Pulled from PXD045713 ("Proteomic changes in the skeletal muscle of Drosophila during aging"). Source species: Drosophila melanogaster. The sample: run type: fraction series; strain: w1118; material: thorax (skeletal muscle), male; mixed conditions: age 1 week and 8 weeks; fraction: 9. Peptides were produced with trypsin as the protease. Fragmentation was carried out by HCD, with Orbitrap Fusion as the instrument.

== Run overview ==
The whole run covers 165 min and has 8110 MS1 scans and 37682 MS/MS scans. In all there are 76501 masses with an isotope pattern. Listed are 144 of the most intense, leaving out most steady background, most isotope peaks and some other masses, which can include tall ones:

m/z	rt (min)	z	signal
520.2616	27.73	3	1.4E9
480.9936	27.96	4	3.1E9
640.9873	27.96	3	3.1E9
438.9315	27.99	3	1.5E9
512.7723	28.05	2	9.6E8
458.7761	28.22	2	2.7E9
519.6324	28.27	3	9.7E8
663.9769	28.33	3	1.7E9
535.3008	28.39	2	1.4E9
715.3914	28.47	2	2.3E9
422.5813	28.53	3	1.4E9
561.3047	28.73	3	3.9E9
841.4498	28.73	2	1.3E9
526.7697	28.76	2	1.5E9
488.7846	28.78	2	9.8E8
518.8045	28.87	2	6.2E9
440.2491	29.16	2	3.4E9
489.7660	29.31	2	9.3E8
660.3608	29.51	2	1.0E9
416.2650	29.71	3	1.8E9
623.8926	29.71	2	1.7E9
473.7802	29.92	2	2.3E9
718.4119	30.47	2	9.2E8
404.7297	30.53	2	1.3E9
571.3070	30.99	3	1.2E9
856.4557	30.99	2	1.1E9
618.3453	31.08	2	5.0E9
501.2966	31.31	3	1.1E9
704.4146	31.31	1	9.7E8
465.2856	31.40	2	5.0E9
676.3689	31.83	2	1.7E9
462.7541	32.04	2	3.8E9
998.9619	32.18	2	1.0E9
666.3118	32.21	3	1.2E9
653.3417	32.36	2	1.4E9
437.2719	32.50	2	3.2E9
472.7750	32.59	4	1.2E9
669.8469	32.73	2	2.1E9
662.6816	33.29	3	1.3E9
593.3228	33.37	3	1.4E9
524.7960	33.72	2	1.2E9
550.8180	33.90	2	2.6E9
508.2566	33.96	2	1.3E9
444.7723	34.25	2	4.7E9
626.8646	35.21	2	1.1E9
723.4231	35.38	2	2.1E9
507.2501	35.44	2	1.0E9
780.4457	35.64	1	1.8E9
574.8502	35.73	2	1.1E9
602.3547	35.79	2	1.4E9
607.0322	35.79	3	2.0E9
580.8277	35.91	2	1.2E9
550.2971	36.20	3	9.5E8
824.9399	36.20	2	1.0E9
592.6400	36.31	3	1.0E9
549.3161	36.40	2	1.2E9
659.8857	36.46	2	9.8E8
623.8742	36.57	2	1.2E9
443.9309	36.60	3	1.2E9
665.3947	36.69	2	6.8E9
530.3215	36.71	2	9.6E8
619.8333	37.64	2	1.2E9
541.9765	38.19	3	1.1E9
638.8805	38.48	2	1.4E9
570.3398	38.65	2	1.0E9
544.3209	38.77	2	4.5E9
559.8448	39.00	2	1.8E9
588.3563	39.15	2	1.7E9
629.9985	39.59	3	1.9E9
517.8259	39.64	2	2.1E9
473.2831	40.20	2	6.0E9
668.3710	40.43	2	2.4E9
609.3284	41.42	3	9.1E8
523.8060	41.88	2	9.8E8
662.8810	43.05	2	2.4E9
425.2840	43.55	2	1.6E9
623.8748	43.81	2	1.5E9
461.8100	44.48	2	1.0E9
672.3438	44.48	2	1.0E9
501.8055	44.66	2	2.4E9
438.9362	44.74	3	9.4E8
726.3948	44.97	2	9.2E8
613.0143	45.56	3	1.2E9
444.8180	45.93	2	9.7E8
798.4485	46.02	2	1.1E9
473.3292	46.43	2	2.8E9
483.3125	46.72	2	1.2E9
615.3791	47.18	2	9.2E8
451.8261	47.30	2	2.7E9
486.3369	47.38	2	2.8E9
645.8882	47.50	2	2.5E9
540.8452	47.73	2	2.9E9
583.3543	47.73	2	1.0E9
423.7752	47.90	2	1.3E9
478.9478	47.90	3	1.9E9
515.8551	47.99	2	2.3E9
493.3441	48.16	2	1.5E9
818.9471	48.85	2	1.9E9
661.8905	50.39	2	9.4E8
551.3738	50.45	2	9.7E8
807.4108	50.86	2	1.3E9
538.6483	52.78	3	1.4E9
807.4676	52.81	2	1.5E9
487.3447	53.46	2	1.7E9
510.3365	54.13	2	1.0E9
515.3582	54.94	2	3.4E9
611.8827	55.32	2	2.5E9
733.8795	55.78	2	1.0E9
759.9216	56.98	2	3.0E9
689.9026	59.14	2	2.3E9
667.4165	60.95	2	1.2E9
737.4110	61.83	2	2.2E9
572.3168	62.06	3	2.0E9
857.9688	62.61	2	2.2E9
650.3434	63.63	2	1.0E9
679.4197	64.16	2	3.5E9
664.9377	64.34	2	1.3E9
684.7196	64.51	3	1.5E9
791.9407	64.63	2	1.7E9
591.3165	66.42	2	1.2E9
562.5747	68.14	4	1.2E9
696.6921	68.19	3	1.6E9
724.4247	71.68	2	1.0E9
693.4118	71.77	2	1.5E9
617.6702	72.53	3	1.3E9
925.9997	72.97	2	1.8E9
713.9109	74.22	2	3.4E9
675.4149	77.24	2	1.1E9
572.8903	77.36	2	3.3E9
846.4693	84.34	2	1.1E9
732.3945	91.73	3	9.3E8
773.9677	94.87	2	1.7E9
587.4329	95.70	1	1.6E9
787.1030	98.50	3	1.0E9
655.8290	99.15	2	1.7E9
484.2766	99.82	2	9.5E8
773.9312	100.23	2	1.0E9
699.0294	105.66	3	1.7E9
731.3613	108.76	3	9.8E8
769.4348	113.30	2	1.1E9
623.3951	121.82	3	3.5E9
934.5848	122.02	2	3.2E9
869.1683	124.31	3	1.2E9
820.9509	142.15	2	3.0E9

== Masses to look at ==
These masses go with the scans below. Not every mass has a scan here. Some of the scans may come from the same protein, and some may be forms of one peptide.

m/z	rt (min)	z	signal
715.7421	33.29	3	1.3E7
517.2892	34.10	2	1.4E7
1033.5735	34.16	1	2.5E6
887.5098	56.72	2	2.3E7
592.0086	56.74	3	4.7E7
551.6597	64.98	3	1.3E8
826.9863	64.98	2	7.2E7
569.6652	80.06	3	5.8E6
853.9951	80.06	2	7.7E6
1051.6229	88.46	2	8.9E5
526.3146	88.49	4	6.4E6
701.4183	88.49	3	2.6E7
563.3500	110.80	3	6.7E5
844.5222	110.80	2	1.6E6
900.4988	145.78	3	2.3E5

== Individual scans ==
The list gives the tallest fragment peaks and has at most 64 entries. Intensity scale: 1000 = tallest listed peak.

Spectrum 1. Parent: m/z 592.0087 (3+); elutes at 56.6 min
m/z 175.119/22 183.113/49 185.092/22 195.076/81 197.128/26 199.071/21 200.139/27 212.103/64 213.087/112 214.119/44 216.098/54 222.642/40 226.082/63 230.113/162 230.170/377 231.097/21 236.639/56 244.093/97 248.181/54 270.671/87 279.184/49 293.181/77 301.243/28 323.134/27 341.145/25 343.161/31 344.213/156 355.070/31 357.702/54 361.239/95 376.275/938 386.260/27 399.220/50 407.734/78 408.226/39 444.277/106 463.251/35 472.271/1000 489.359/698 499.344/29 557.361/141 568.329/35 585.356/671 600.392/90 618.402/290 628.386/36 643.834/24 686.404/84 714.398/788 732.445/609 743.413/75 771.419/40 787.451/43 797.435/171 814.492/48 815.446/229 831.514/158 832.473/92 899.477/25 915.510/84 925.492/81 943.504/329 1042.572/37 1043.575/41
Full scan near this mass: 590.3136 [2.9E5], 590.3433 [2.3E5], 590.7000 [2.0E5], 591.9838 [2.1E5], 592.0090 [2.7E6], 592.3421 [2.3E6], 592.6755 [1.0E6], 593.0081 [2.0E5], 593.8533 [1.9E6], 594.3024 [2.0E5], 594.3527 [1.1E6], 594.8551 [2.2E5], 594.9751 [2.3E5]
Best hit: (tmt)-NQIETQVNELK(tmt)
Reliability: 0.99
Runners-up: none
Source protein: Complexin (cpx, Q8IPM8)
Peaks accounted for: 212.103 is int(TQ-H2O), 213.087 is int(ET-H2O), 214.119 is int(VN), 216.098 is int(NE-CO), 226.082 is int(NE-H2O), 230.113 is int(TQ), 230.170 is cleaved tag, 231.097 is int(ET), 244.093 is int(NE), 343.161 is int(VNE), 344.213 is b(1)+, 376.275 is y(1)+, 444.277 is a(2)+, 472.271 is b(2)+, 489.359 is y(2)+, 557.361 is a(3)+, 568.329 is b(3)-NH3+, 585.356 is b(3)+, 600.392 is y(3)-H2O+, 618.402 is y(3)+, 686.404 is a(4)+, 714.398 is b(4)+, 732.445 is y(4)+, 787.451 is a(5)+, 797.435 is b(5)-H2O+, 814.492 is y(5)-NH3+, 815.446 is b(5)+, 831.514 is y(5)+, 915.510 is a(6)+, 925.492 is b(6)-H2O+, 943.504 is b(6)+, 1042.572 is b(7)+, 1043.575 is b(7)+ 13C

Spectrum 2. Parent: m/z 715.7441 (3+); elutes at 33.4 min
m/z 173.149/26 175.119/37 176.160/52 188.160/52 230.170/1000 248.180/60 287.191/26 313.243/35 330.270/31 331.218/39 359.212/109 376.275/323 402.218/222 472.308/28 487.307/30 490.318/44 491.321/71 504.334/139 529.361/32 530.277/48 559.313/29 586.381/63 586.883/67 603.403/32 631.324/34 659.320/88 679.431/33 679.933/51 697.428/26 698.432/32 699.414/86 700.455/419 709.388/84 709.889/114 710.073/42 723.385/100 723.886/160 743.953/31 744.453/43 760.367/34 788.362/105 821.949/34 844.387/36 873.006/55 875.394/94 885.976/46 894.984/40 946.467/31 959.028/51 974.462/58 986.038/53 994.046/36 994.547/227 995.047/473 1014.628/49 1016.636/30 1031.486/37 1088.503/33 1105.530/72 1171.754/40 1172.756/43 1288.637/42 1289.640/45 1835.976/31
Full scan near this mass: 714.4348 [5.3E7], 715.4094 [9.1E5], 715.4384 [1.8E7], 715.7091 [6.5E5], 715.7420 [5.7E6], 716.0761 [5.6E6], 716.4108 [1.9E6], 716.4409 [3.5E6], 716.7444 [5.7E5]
Best hit: (tmt)-GDQEESVGGK(tmt)PVQK(tmt)
Reliability: 0.99
Runners-up: none
Source protein: Inositol-1-monophosphatase (IMP, Q9VUW4)
Peaks accounted for: 230.170 is cleaved tag, 287.191 is b(1)+, 376.275 is y(1)+, 402.218 is b(2)+, 472.308 is int(GGK(tmt)), 487.307 is y(2)-NH3+, 504.334 is y(2)+, 529.361 is y(5)++, 530.277 is b(3)+, 586.381 is y(7)++, 586.883 is y(7)++ 13C, 603.403 is y(3)+, 631.324 is a(4)+, 659.320 is b(4)+, 679.431 is y(9)++, 679.933 is y(9)++ 13C, 700.455 is y(4)+, 710.073 is precursor-NH3+++, 723.385 is b(10)++, 723.886 is b(10)++ 13C, 743.953 is y(10)++, 744.453 is y(10)++ 13C, 760.367 is a(5)+, 788.362 is b(5)+, 875.394 is b(6)+, 946.467 is a(7)+, 974.462 is b(7)+, 1031.486 is b(8)+, 1088.503 is b(9)+, 1171.754 is y(7)+, 1172.756 is y(7)+ 13C

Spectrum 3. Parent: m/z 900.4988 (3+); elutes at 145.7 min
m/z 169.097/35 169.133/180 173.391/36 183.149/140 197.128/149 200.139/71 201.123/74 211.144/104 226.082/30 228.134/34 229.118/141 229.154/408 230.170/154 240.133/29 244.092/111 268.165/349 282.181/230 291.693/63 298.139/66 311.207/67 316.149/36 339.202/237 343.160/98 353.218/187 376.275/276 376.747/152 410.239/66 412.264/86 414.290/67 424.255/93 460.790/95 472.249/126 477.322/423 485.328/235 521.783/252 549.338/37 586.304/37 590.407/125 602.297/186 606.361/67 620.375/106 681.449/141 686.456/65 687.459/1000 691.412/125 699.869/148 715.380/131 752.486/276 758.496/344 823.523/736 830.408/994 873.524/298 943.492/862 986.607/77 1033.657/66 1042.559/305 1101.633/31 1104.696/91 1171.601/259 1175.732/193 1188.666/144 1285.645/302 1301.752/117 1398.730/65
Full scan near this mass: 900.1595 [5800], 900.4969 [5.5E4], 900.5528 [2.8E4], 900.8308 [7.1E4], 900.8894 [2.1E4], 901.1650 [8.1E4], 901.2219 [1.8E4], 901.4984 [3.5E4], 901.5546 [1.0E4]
Best hit: (tmt)-ENEIDLVENIISDLDAPITK(tmt)
Reliability: 0.99
Runners-up: none
Source protein: A-kinase anchor protein 200 (Akap200, Q9VLL3)
Peaks accounted for: 169.097 is int(AP), 183.149 is int(PI-CO), 200.139 is int(NI-CO), 201.123 is int(IS), 211.144 is int(PI), 226.082 is int(NE-H2O), 228.134 is int(NI), 229.118 is int(ID), 230.170 is cleaved tag, 244.092 is int(NE), 282.181 is int(API), 298.139 is int(ISD-H2O), 316.149 is int(ISD), 343.160 is int(VEN), 376.275 is y(1)+, 477.322 is y(2)+, 590.407 is y(3)+, 602.297 is b(3)+, 687.459 is y(4)+, 715.380 is b(4)+, 758.496 is y(5)+, 830.408 is b(5)+, 873.524 is y(6)+, 943.492 is b(6)+, 986.607 is y(7)+, 1042.559 is b(7)+, 1101.633 is y(8)+, 1171.601 is b(8)+, 1188.666 is y(9)+, 1285.645 is b(9)+, 1301.752 is y(10)+, 1398.730 is b(10)+

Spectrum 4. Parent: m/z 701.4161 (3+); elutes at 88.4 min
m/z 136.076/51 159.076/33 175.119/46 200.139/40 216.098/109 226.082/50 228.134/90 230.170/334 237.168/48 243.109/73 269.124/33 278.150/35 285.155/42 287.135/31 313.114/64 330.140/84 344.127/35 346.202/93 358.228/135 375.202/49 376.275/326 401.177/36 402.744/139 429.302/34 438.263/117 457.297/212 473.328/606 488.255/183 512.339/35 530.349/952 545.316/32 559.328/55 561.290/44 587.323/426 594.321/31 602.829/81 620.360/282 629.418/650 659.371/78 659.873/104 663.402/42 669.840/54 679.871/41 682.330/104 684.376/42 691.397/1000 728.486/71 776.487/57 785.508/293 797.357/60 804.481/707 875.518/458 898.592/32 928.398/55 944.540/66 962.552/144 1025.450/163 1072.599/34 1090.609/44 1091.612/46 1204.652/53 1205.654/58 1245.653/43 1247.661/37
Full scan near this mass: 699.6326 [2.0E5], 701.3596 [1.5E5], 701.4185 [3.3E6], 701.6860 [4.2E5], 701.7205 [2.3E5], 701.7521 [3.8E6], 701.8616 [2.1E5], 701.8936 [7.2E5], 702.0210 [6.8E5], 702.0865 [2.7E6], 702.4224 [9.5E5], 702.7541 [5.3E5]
Best hit: (tmt)-QVYAIASQNLGVVGPK(tmt)
Reliability: 0.99
Runners-up: none
Source protein: Complex I assembly factor Egm, mitochondrial (Egm, Q5U117)
Peaks accounted for: 136.076 is imm Y, 159.076 is int(AS), 200.139 is int(NL-CO), 216.098 is int(SQ), 228.134 is int(NL), 230.170 is cleaved tag, 237.168 is y(2)++, 243.109 is int(QN), 269.124 is int(ASQ-H2O), 285.155 is int(NLG), 287.135 is int(ASQ), 330.140 is int(SQN), 358.228 is b(1)+, 376.275 is y(1)+, 401.177 is int(ASQN), 429.302 is a(2)+, 457.297 is b(2)+, 473.328 is y(2)+, 512.339 is y(3)-H2O+, 530.349 is y(3)+, 620.360 is b(3)+, 629.418 is y(4)+, 663.402 is a(4)+, 691.397 is b(4)+, 728.486 is y(5)+, 776.487 is a(5)+, 785.508 is y(6)+, 804.481 is b(5)+, 875.518 is b(6)+, 898.592 is y(7)+, 944.540 is b(7)-H2O+, 962.552 is b(7)+, 1072.599 is b(8)-H2O+, 1090.609 is b(8)+, 1091.612 is b(8)+ 13C, 1204.652 is b(9)+, 1205.654 is b(9)+ 13C

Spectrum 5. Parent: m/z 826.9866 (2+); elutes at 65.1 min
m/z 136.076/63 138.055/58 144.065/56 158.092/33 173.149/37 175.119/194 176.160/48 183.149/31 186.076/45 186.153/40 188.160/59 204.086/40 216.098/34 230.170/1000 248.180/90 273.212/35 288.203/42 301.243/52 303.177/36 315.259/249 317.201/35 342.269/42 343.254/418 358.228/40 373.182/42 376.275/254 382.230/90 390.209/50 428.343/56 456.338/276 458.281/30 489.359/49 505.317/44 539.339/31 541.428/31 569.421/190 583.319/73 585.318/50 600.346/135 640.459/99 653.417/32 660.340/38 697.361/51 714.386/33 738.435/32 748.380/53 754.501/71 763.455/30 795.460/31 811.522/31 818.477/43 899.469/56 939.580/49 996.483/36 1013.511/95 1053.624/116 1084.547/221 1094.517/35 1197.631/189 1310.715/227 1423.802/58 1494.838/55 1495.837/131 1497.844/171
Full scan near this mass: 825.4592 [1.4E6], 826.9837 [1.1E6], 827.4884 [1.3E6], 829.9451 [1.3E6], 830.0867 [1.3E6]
Best hit: (tmt)-IIIANGQNPISQR
Reliability: 0.99
Runners-up: none
Source protein: FI23916p1 (13506, Q9W259)
Peaks accounted for: 158.092 is y(1)-NH3+, 175.119 is y(1)+, 216.098 is int(SQ), 230.170 is cleaved tag, 303.177 is y(2)+, 315.259 is a(1)+, 343.254 is b(1)+, 373.182 is y(3)-NH3+, 390.209 is y(3)+, 428.343 is a(2)+, 456.338 is b(2)+, 541.428 is a(3)+, 569.421 is b(3)+, 583.319 is y(5)-NH3+, 600.346 is y(5)+, 640.459 is b(4)+, 697.361 is y(6)-NH3+, 714.386 is y(6)+, 754.501 is b(5)+, 811.522 is b(6)+, 818.477 is precursor-NH3++, 899.469 is y(8)+, 939.580 is b(7)+, 996.483 is y(9)-NH3+, 1013.511 is y(9)+, 1053.624 is b(8)+, 1084.547 is y(10)+, 1197.631 is y(11)+, 1310.715 is y(12)+

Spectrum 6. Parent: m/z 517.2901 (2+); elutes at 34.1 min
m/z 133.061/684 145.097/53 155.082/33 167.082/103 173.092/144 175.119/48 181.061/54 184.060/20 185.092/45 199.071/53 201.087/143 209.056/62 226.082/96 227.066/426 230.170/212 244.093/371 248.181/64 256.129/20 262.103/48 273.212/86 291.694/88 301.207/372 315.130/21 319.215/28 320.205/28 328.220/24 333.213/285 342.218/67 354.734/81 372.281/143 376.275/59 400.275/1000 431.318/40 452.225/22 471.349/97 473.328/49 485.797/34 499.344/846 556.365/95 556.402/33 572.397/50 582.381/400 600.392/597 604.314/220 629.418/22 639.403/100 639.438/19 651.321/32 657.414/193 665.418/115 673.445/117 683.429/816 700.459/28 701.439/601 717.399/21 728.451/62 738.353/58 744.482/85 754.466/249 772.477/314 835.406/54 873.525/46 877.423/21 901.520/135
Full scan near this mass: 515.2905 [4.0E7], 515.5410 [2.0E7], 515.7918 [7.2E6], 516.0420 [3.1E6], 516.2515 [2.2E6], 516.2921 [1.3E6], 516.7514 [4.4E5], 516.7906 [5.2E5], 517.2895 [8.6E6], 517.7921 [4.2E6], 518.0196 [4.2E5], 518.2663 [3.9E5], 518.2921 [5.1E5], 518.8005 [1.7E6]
Best hit: (tmt)-AVVTTAEN
Reliability: 0.95
Runners-up: none
Source protein: Lysophosphatidylcholine acyltransferase (LPCAT, Q0KHU5)
Peaks accounted for: 133.061 is y(1)+, 145.097 is int(TA-CO), 155.082 is int(TA-H2O), 173.092 is int(TA), 201.087 is int(AE), 230.170 is cleaved tag, 244.093 is y(2)-H2O+, 262.103 is y(2)+, 273.212 is a(1)+, 301.207 is b(1)+, 315.130 is y(3)-H2O+, 372.281 is a(2)+, 400.275 is b(2)+, 471.349 is a(3)+, 499.344 is b(3)+, 572.397 is a(4)+, 582.381 is b(4)-H2O+, 600.392 is b(4)+, 673.445 is a(5)+, 683.429 is b(5)-H2O+, 701.439 is b(5)+, 744.482 is a(6)+, 754.466 is b(6)-H2O+, 772.477 is b(6)+, 873.525 is a(7)+, 901.520 is b(7)+

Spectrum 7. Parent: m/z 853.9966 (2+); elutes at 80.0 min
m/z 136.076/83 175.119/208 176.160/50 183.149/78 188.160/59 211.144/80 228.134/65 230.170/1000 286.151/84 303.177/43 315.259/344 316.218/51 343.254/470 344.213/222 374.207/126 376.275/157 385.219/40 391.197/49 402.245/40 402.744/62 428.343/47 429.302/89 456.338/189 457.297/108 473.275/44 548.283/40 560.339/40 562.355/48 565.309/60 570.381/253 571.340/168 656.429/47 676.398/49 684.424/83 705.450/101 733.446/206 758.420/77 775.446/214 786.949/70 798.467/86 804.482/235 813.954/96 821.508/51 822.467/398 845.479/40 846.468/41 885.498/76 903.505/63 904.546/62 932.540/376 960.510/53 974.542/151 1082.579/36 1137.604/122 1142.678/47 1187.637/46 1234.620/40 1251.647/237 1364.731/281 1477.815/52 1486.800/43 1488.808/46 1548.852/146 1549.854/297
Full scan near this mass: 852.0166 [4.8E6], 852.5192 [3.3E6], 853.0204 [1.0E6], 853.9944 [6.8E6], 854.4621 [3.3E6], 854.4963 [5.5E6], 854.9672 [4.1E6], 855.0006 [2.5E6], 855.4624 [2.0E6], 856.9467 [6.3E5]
Best hit: (tmt)-IINYAQPIYVQR
Reliability: 0.99
Runners-up: none
Source protein: Lysophosphatidylcholine acyltransferase (LPCAT, Q0KHU5)
Peaks accounted for: 136.076 is imm Y, 175.119 is y(1)+, 183.149 is int(PI-CO), 211.144 is int(PI), 228.134 is int(IN), 230.170 is cleaved tag, 286.151 is y(2)-NH3+, 303.177 is y(2)+, 315.259 is a(1)+, 343.254 is b(1)+, 374.207 is int(PIY), 385.219 is y(3)-NH3+, 391.197 is int(INY), 402.245 is y(3)+, 428.343 is a(2)+, 456.338 is b(2)+, 473.275 is int(PIYV), 548.283 is y(4)-NH3+, 565.309 is y(4)+, 570.381 is b(3)+, 705.450 is a(4)+, 733.446 is b(4)+, 758.420 is y(6)-NH3+, 775.446 is y(6)+, 804.482 is b(5)+, 845.479 is precursor-NH3++, 903.505 is y(7)+, 904.546 is a(6)+, 932.540 is b(6)+, 974.542 is y(8)+, 1137.604 is y(9)+, 1142.678 is b(8)+, 1234.620 is y(10)-NH3+, 1251.647 is y(10)+, 1364.731 is y(11)+
Looks chimeric with: (tmt)-NINLNSM(ox)NWK(tmt)/2 at m/z 854.46, with 376.275 is y(1)+, 457.297 is b(2)+, 562.355 is y(2)+, 571.340 is b(3)+, 676.398 is y(3)+, 684.424 is b(4)+, 798.467 is b(5)+, 885.498 is b(6)+

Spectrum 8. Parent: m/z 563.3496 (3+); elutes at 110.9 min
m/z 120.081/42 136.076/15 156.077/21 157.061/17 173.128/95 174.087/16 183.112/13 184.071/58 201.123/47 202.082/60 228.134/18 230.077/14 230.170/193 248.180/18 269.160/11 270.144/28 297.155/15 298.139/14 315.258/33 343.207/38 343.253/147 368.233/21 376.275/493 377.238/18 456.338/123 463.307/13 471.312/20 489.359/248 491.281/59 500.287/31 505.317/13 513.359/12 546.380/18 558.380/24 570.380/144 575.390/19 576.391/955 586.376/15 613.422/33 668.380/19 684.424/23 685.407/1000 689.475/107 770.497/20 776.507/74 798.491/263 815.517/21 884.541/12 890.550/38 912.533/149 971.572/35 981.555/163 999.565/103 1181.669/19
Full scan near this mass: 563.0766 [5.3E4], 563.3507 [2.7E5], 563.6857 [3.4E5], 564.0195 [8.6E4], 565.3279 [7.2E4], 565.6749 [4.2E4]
Best hit: (tmt)-LLNDLNSISLK(tmt)
Reliability: 0.99
Runners-up: none
Source protein: Protein kibra (kibra, Q9VFG8)
Peaks accounted for: 173.128 is int(SI-CO), 174.087 is int(NS-CO), 183.112 is int(SI-H2O), 184.071 is int(NS-H2O), 201.123 is int(SI), 202.082 is int(NS), 228.134 is int(LN), 230.077 is int(ND), 230.170 is cleaved tag, 315.258 is a(1)+, 343.253 is b(1)+, 376.275 is y(1)+, 456.338 is b(2)+, 489.359 is y(2)+, 558.380 is y(3)-H2O+, 570.380 is b(3)+, 576.391 is y(3)+, 668.380 is b(4)-NH3+, 685.407 is b(4)+, 689.475 is y(4)+, 770.497 is a(5)+, 776.507 is y(5)+, 798.491 is b(5)+, 884.541 is a(6)+, 890.550 is y(6)+, 912.533 is b(6)+, 971.572 is a(7)+, 981.555 is b(7)-H2O+, 999.565 is b(7)+, 1181.669 is b(9)-H2O+

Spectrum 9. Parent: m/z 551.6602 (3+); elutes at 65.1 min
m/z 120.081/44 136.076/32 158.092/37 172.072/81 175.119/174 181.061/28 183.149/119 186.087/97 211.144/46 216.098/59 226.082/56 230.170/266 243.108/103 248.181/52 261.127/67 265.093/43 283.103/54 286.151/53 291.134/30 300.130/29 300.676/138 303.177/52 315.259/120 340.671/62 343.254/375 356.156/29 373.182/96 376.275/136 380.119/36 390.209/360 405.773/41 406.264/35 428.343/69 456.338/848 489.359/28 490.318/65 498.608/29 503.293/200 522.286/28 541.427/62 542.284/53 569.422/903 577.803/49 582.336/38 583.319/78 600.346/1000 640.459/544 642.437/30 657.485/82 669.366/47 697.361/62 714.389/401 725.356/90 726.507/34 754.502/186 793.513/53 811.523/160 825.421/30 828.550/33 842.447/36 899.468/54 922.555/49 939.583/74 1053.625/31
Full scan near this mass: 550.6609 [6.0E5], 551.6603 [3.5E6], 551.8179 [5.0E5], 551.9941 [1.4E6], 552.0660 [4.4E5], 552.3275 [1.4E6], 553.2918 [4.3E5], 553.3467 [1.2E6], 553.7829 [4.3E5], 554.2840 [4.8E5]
The same neutral mass as scan 5, in a different charge state and at about the same time. Shared peaks include that scan's b(7)+, b(8)+, y(1)+, y(2)+, y(3)+, y(5)+, y(6)+ and y(8)+.
Best hit: (tmt)-IIIANGQNPISQR
Reliability: 0.99
Runners-up: none
Source protein: FI23916p1 (13506, Q9W259)
Peaks accounted for: 158.092 is y(1)-NH3+, 172.072 is int(NG), 175.119 is y(1)+, 183.149 is int(PI-CO), 186.087 is int(AN), 211.144 is int(PI), 216.098 is int(SQ), 230.170 is cleaved tag, 243.108 is int(QN), 286.151 is y(2)-NH3+, 300.130 is int(NGQ), 300.676 is y(5)++, 303.177 is y(2)+, 315.259 is a(1)+, 343.254 is b(1)+, 373.182 is y(3)-NH3+, 390.209 is y(3)+, 428.343 is a(2)+, 456.338 is b(2)+, 503.293 is y(4)+, 541.427 is a(3)+, 569.422 is b(3)+, 582.336 is y(5)-H2O+, 583.319 is y(5)-NH3+, 600.346 is y(5)+, 640.459 is b(4)+, 697.361 is y(6)-NH3+, 714.389 is y(6)+, 726.507 is a(5)+, 754.502 is b(5)+, 793.513 is b(6)-H2O+, 811.523 is b(6)+, 825.421 is y(7)-NH3+, 842.447 is y(7)+, 899.468 is y(8)+, 922.555 is b(7)-NH3+, 939.583 is b(7)+, 1053.625 is b(8)+

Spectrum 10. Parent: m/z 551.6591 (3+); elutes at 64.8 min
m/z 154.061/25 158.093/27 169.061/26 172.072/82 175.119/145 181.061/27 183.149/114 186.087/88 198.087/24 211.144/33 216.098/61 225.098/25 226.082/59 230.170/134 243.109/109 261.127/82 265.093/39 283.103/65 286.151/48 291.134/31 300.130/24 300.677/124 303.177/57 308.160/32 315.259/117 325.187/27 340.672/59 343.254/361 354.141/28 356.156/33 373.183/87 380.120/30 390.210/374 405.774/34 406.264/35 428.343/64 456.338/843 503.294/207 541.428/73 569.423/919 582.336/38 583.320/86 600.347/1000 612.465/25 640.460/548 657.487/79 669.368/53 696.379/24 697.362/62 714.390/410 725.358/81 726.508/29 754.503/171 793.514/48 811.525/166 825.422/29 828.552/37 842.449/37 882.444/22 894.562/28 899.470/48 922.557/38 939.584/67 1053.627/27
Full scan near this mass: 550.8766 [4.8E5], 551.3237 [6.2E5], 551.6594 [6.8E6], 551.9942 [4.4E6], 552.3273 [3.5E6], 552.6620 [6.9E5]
The same neutral mass as scan 5, at another charge and at about the same time. The peaks in common include scan 5's b(7)+, b(8)+, y(1)+, y(2)+, y(3)+, y(5)+, y(6)+ and y(8)+.
Best hit: (tmt)-IIIANGQNPISQR
Reliability: 0.99
Runners-up: none
Source protein: FI23916p1 (13506, Q9W259)
Peaks accounted for: 158.093 is y(1)-NH3+, 172.072 is int(NG), 175.119 is y(1)+, 183.149 is int(PI-CO), 186.087 is int(AN), 198.087 is int(SQ-H2O), 211.144 is int(PI), 216.098 is int(SQ), 230.170 is cleaved tag, 243.109 is int(QN), 286.151 is y(2)-NH3+, 300.130 is int(NGQ), 300.677 is y(5)++, 303.177 is y(2)+, 315.259 is a(1)+, 325.187 is int(NPI), 343.254 is b(1)+, 373.183 is y(3)-NH3+, 390.210 is y(3)+, 428.343 is a(2)+, 456.338 is b(2)+, 503.294 is y(4)+, 541.428 is a(3)+, 569.423 is b(3)+, 582.336 is y(5)-H2O+, 583.320 is y(5)-NH3+, 600.347 is y(5)+, 612.465 is a(4)+, 640.460 is b(4)+, 696.379 is y(6)-H2O+, 697.362 is y(6)-NH3+, 714.390 is y(6)+, 726.508 is a(5)+, 754.503 is b(5)+, 793.514 is b(6)-H2O+, 811.525 is b(6)+, 825.422 is y(7)-NH3+, 842.449 is y(7)+, 882.444 is y(8)-NH3+, 899.470 is y(8)+, 922.557 is b(7)-NH3+, 939.584 is b(7)+, 1053.627 is b(8)+

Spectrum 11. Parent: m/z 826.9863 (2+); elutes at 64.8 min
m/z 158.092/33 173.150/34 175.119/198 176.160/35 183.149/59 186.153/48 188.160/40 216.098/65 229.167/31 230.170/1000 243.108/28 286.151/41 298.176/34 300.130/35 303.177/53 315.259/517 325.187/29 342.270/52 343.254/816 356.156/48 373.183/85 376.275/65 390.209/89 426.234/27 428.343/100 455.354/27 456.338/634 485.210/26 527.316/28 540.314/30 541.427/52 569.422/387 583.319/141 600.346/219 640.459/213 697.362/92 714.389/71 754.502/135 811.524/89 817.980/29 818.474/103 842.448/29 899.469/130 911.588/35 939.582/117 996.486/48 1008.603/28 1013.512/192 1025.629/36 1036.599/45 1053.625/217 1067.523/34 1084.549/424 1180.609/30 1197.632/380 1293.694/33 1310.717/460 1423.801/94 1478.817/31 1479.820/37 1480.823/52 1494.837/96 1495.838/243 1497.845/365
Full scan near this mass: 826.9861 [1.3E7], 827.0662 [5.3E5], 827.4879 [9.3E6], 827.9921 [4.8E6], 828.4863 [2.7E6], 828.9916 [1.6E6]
The same precursor as scan 5 and at about the same time. The peaks in common include scan 5's y(3)+, y(5)+, y(6)+, y(8)+, y(9)+, y(10)+, y(11)+ and y(12)+.
Best hit: (tmt)-IIIANGQNPISQR
Reliability: 0.99
Runners-up: none
Source protein: FI23916p1 (13506, Q9W259)
Peaks accounted for: 158.092 is y(1)-NH3+, 175.119 is y(1)+, 216.098 is int(SQ), 230.170 is cleaved tag, 243.108 is int(QN), 286.151 is y(2)-NH3+, 298.176 is int(PIS), 300.130 is int(NGQ), 303.177 is y(2)+, 315.259 is a(1)+, 325.187 is int(NPI), 343.254 is b(1)+, 373.183 is y(3)-NH3+, 390.209 is y(3)+, 426.234 is int(PISQ), 428.343 is a(2)+, 456.338 is b(2)+, 541.427 is a(3)+, 569.422 is b(3)+, 583.319 is y(5)-NH3+, 600.346 is y(5)+, 640.459 is b(4)+, 697.362 is y(6)-NH3+, 714.389 is y(6)+, 754.502 is b(5)+, 811.524 is b(6)+, 817.980 is precursor-H2O++, 818.474 is precursor-NH3++, 842.448 is y(7)+, 899.469 is y(8)+, 911.588 is a(7)+, 939.582 is b(7)+, 996.486 is y(9)-NH3+, 1013.512 is y(9)+, 1025.629 is a(8)+, 1036.599 is b(8)-NH3+, 1053.625 is b(8)+, 1067.523 is y(10)-NH3+, 1084.549 is y(10)+, 1180.609 is y(11)-NH3+, 1197.632 is y(11)+, 1293.694 is y(12)-NH3+, 1310.717 is y(12)+

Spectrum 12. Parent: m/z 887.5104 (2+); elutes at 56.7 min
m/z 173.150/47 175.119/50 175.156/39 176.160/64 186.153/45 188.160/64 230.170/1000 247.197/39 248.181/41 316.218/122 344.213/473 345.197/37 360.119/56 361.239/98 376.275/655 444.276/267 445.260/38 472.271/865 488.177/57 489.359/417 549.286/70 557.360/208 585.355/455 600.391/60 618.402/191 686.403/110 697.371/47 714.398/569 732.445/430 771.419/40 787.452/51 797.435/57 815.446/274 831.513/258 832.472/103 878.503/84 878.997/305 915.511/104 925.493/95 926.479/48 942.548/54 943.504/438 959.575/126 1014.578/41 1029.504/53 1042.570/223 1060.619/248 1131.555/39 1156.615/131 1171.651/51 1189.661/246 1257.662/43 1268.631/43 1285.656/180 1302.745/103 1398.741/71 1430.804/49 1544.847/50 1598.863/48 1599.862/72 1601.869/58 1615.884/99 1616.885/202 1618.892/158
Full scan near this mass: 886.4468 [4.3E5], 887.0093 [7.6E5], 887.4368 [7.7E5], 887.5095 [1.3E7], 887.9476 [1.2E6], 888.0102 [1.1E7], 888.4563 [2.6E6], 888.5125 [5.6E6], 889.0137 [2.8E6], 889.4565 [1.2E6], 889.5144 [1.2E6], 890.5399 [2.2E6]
The same neutral mass as scan 1, at another charge and at about the same time. The peaks in common include that scan's b(5)+, b(6)+, b(7)+, y(1)+, y(2)+, y(3)+, y(4)+ and y(5)+.
Best hit: (tmt)-NQIETQVNELK(tmt)
Reliability: 0.99
Runners-up: none
Source protein: Complexin (cpx, Q8IPM8)
Peaks accounted for: 230.170 is cleaved tag, 316.218 is a(1)+, 344.213 is b(1)+, 376.275 is y(1)+, 444.276 is a(2)+, 472.271 is b(2)+, 489.359 is y(2)+, 557.360 is a(3)+, 585.355 is b(3)+, 600.391 is y(3)-H2O+, 618.402 is y(3)+, 686.403 is a(4)+, 697.371 is b(4)-NH3+, 714.398 is b(4)+, 732.445 is y(4)+, 787.452 is a(5)+, 797.435 is b(5)-H2O+, 815.446 is b(5)+, 831.513 is y(5)+, 878.503 is precursor-H2O++, 878.997 is precursor-NH3++, 915.511 is a(6)+, 925.493 is b(6)-H2O+, 926.479 is b(6)-NH3+, 942.548 is y(6)-NH3+, 943.504 is b(6)+, 959.575 is y(6)+, 1014.578 is a(7)+, 1042.570 is b(7)+, 1060.619 is y(7)+, 1156.615 is b(8)+, 1171.651 is y(8)-H2O+, 1189.661 is y(8)+, 1257.662 is a(9)+, 1268.631 is b(9)-NH3+, 1285.656 is b(9)+, 1302.745 is y(9)+, 1398.741 is b(10)+, 1430.804 is y(10)+

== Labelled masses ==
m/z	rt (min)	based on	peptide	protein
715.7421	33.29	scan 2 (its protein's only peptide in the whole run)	(tmt)-GDQEESVGGK(tmt)PVQK(tmt)	IMP (rests on one peptide)
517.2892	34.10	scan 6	(tmt)-AVVTTAEN	LPCAT
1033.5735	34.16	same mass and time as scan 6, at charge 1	(tmt)-AVVTTAEN	LPCAT
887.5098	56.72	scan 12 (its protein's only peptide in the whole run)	(tmt)-NQIETQVNELK(tmt)	cpx (rests on one peptide)
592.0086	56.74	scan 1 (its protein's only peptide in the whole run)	(tmt)-NQIETQVNELK(tmt)	cpx (rests on one peptide)
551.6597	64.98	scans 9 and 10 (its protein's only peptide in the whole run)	(tmt)-IIIANGQNPISQR	FI23916p1 (Q9W259) (rests on one peptide)
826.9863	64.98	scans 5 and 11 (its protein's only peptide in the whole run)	(tmt)-IIIANGQNPISQR	FI23916p1 (Q9W259) (rests on one peptide)
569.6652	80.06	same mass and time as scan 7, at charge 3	(tmt)-IINYAQPIYVQR	LPCAT
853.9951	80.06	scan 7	(tmt)-IINYAQPIYVQR	LPCAT
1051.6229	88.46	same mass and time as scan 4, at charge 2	(tmt)-QVYAIASQNLGVVGPK(tmt)	Egm
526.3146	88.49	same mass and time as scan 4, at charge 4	(tmt)-QVYAIASQNLGVVGPK(tmt)	Egm
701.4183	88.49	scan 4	(tmt)-QVYAIASQNLGVVGPK(tmt)	Egm
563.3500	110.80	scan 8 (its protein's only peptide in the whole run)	(tmt)-LLNDLNSISLK(tmt)	kibra (rests on one peptide)
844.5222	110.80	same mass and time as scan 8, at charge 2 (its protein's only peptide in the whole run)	(tmt)-LLNDLNSISLK(tmt)	kibra (rests on one peptide)
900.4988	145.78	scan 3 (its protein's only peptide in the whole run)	(tmt)-ENEIDLVENIISDLDAPITK(tmt)	Akap200 (rests on one peptide)

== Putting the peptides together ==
- Scans 6 and 7: 2 peptides of Lysophosphatidylcholine acyltransferase (LPCAT, Q0KHU5). These scans cover residues 190-201 and 526-533 of its 533 residues.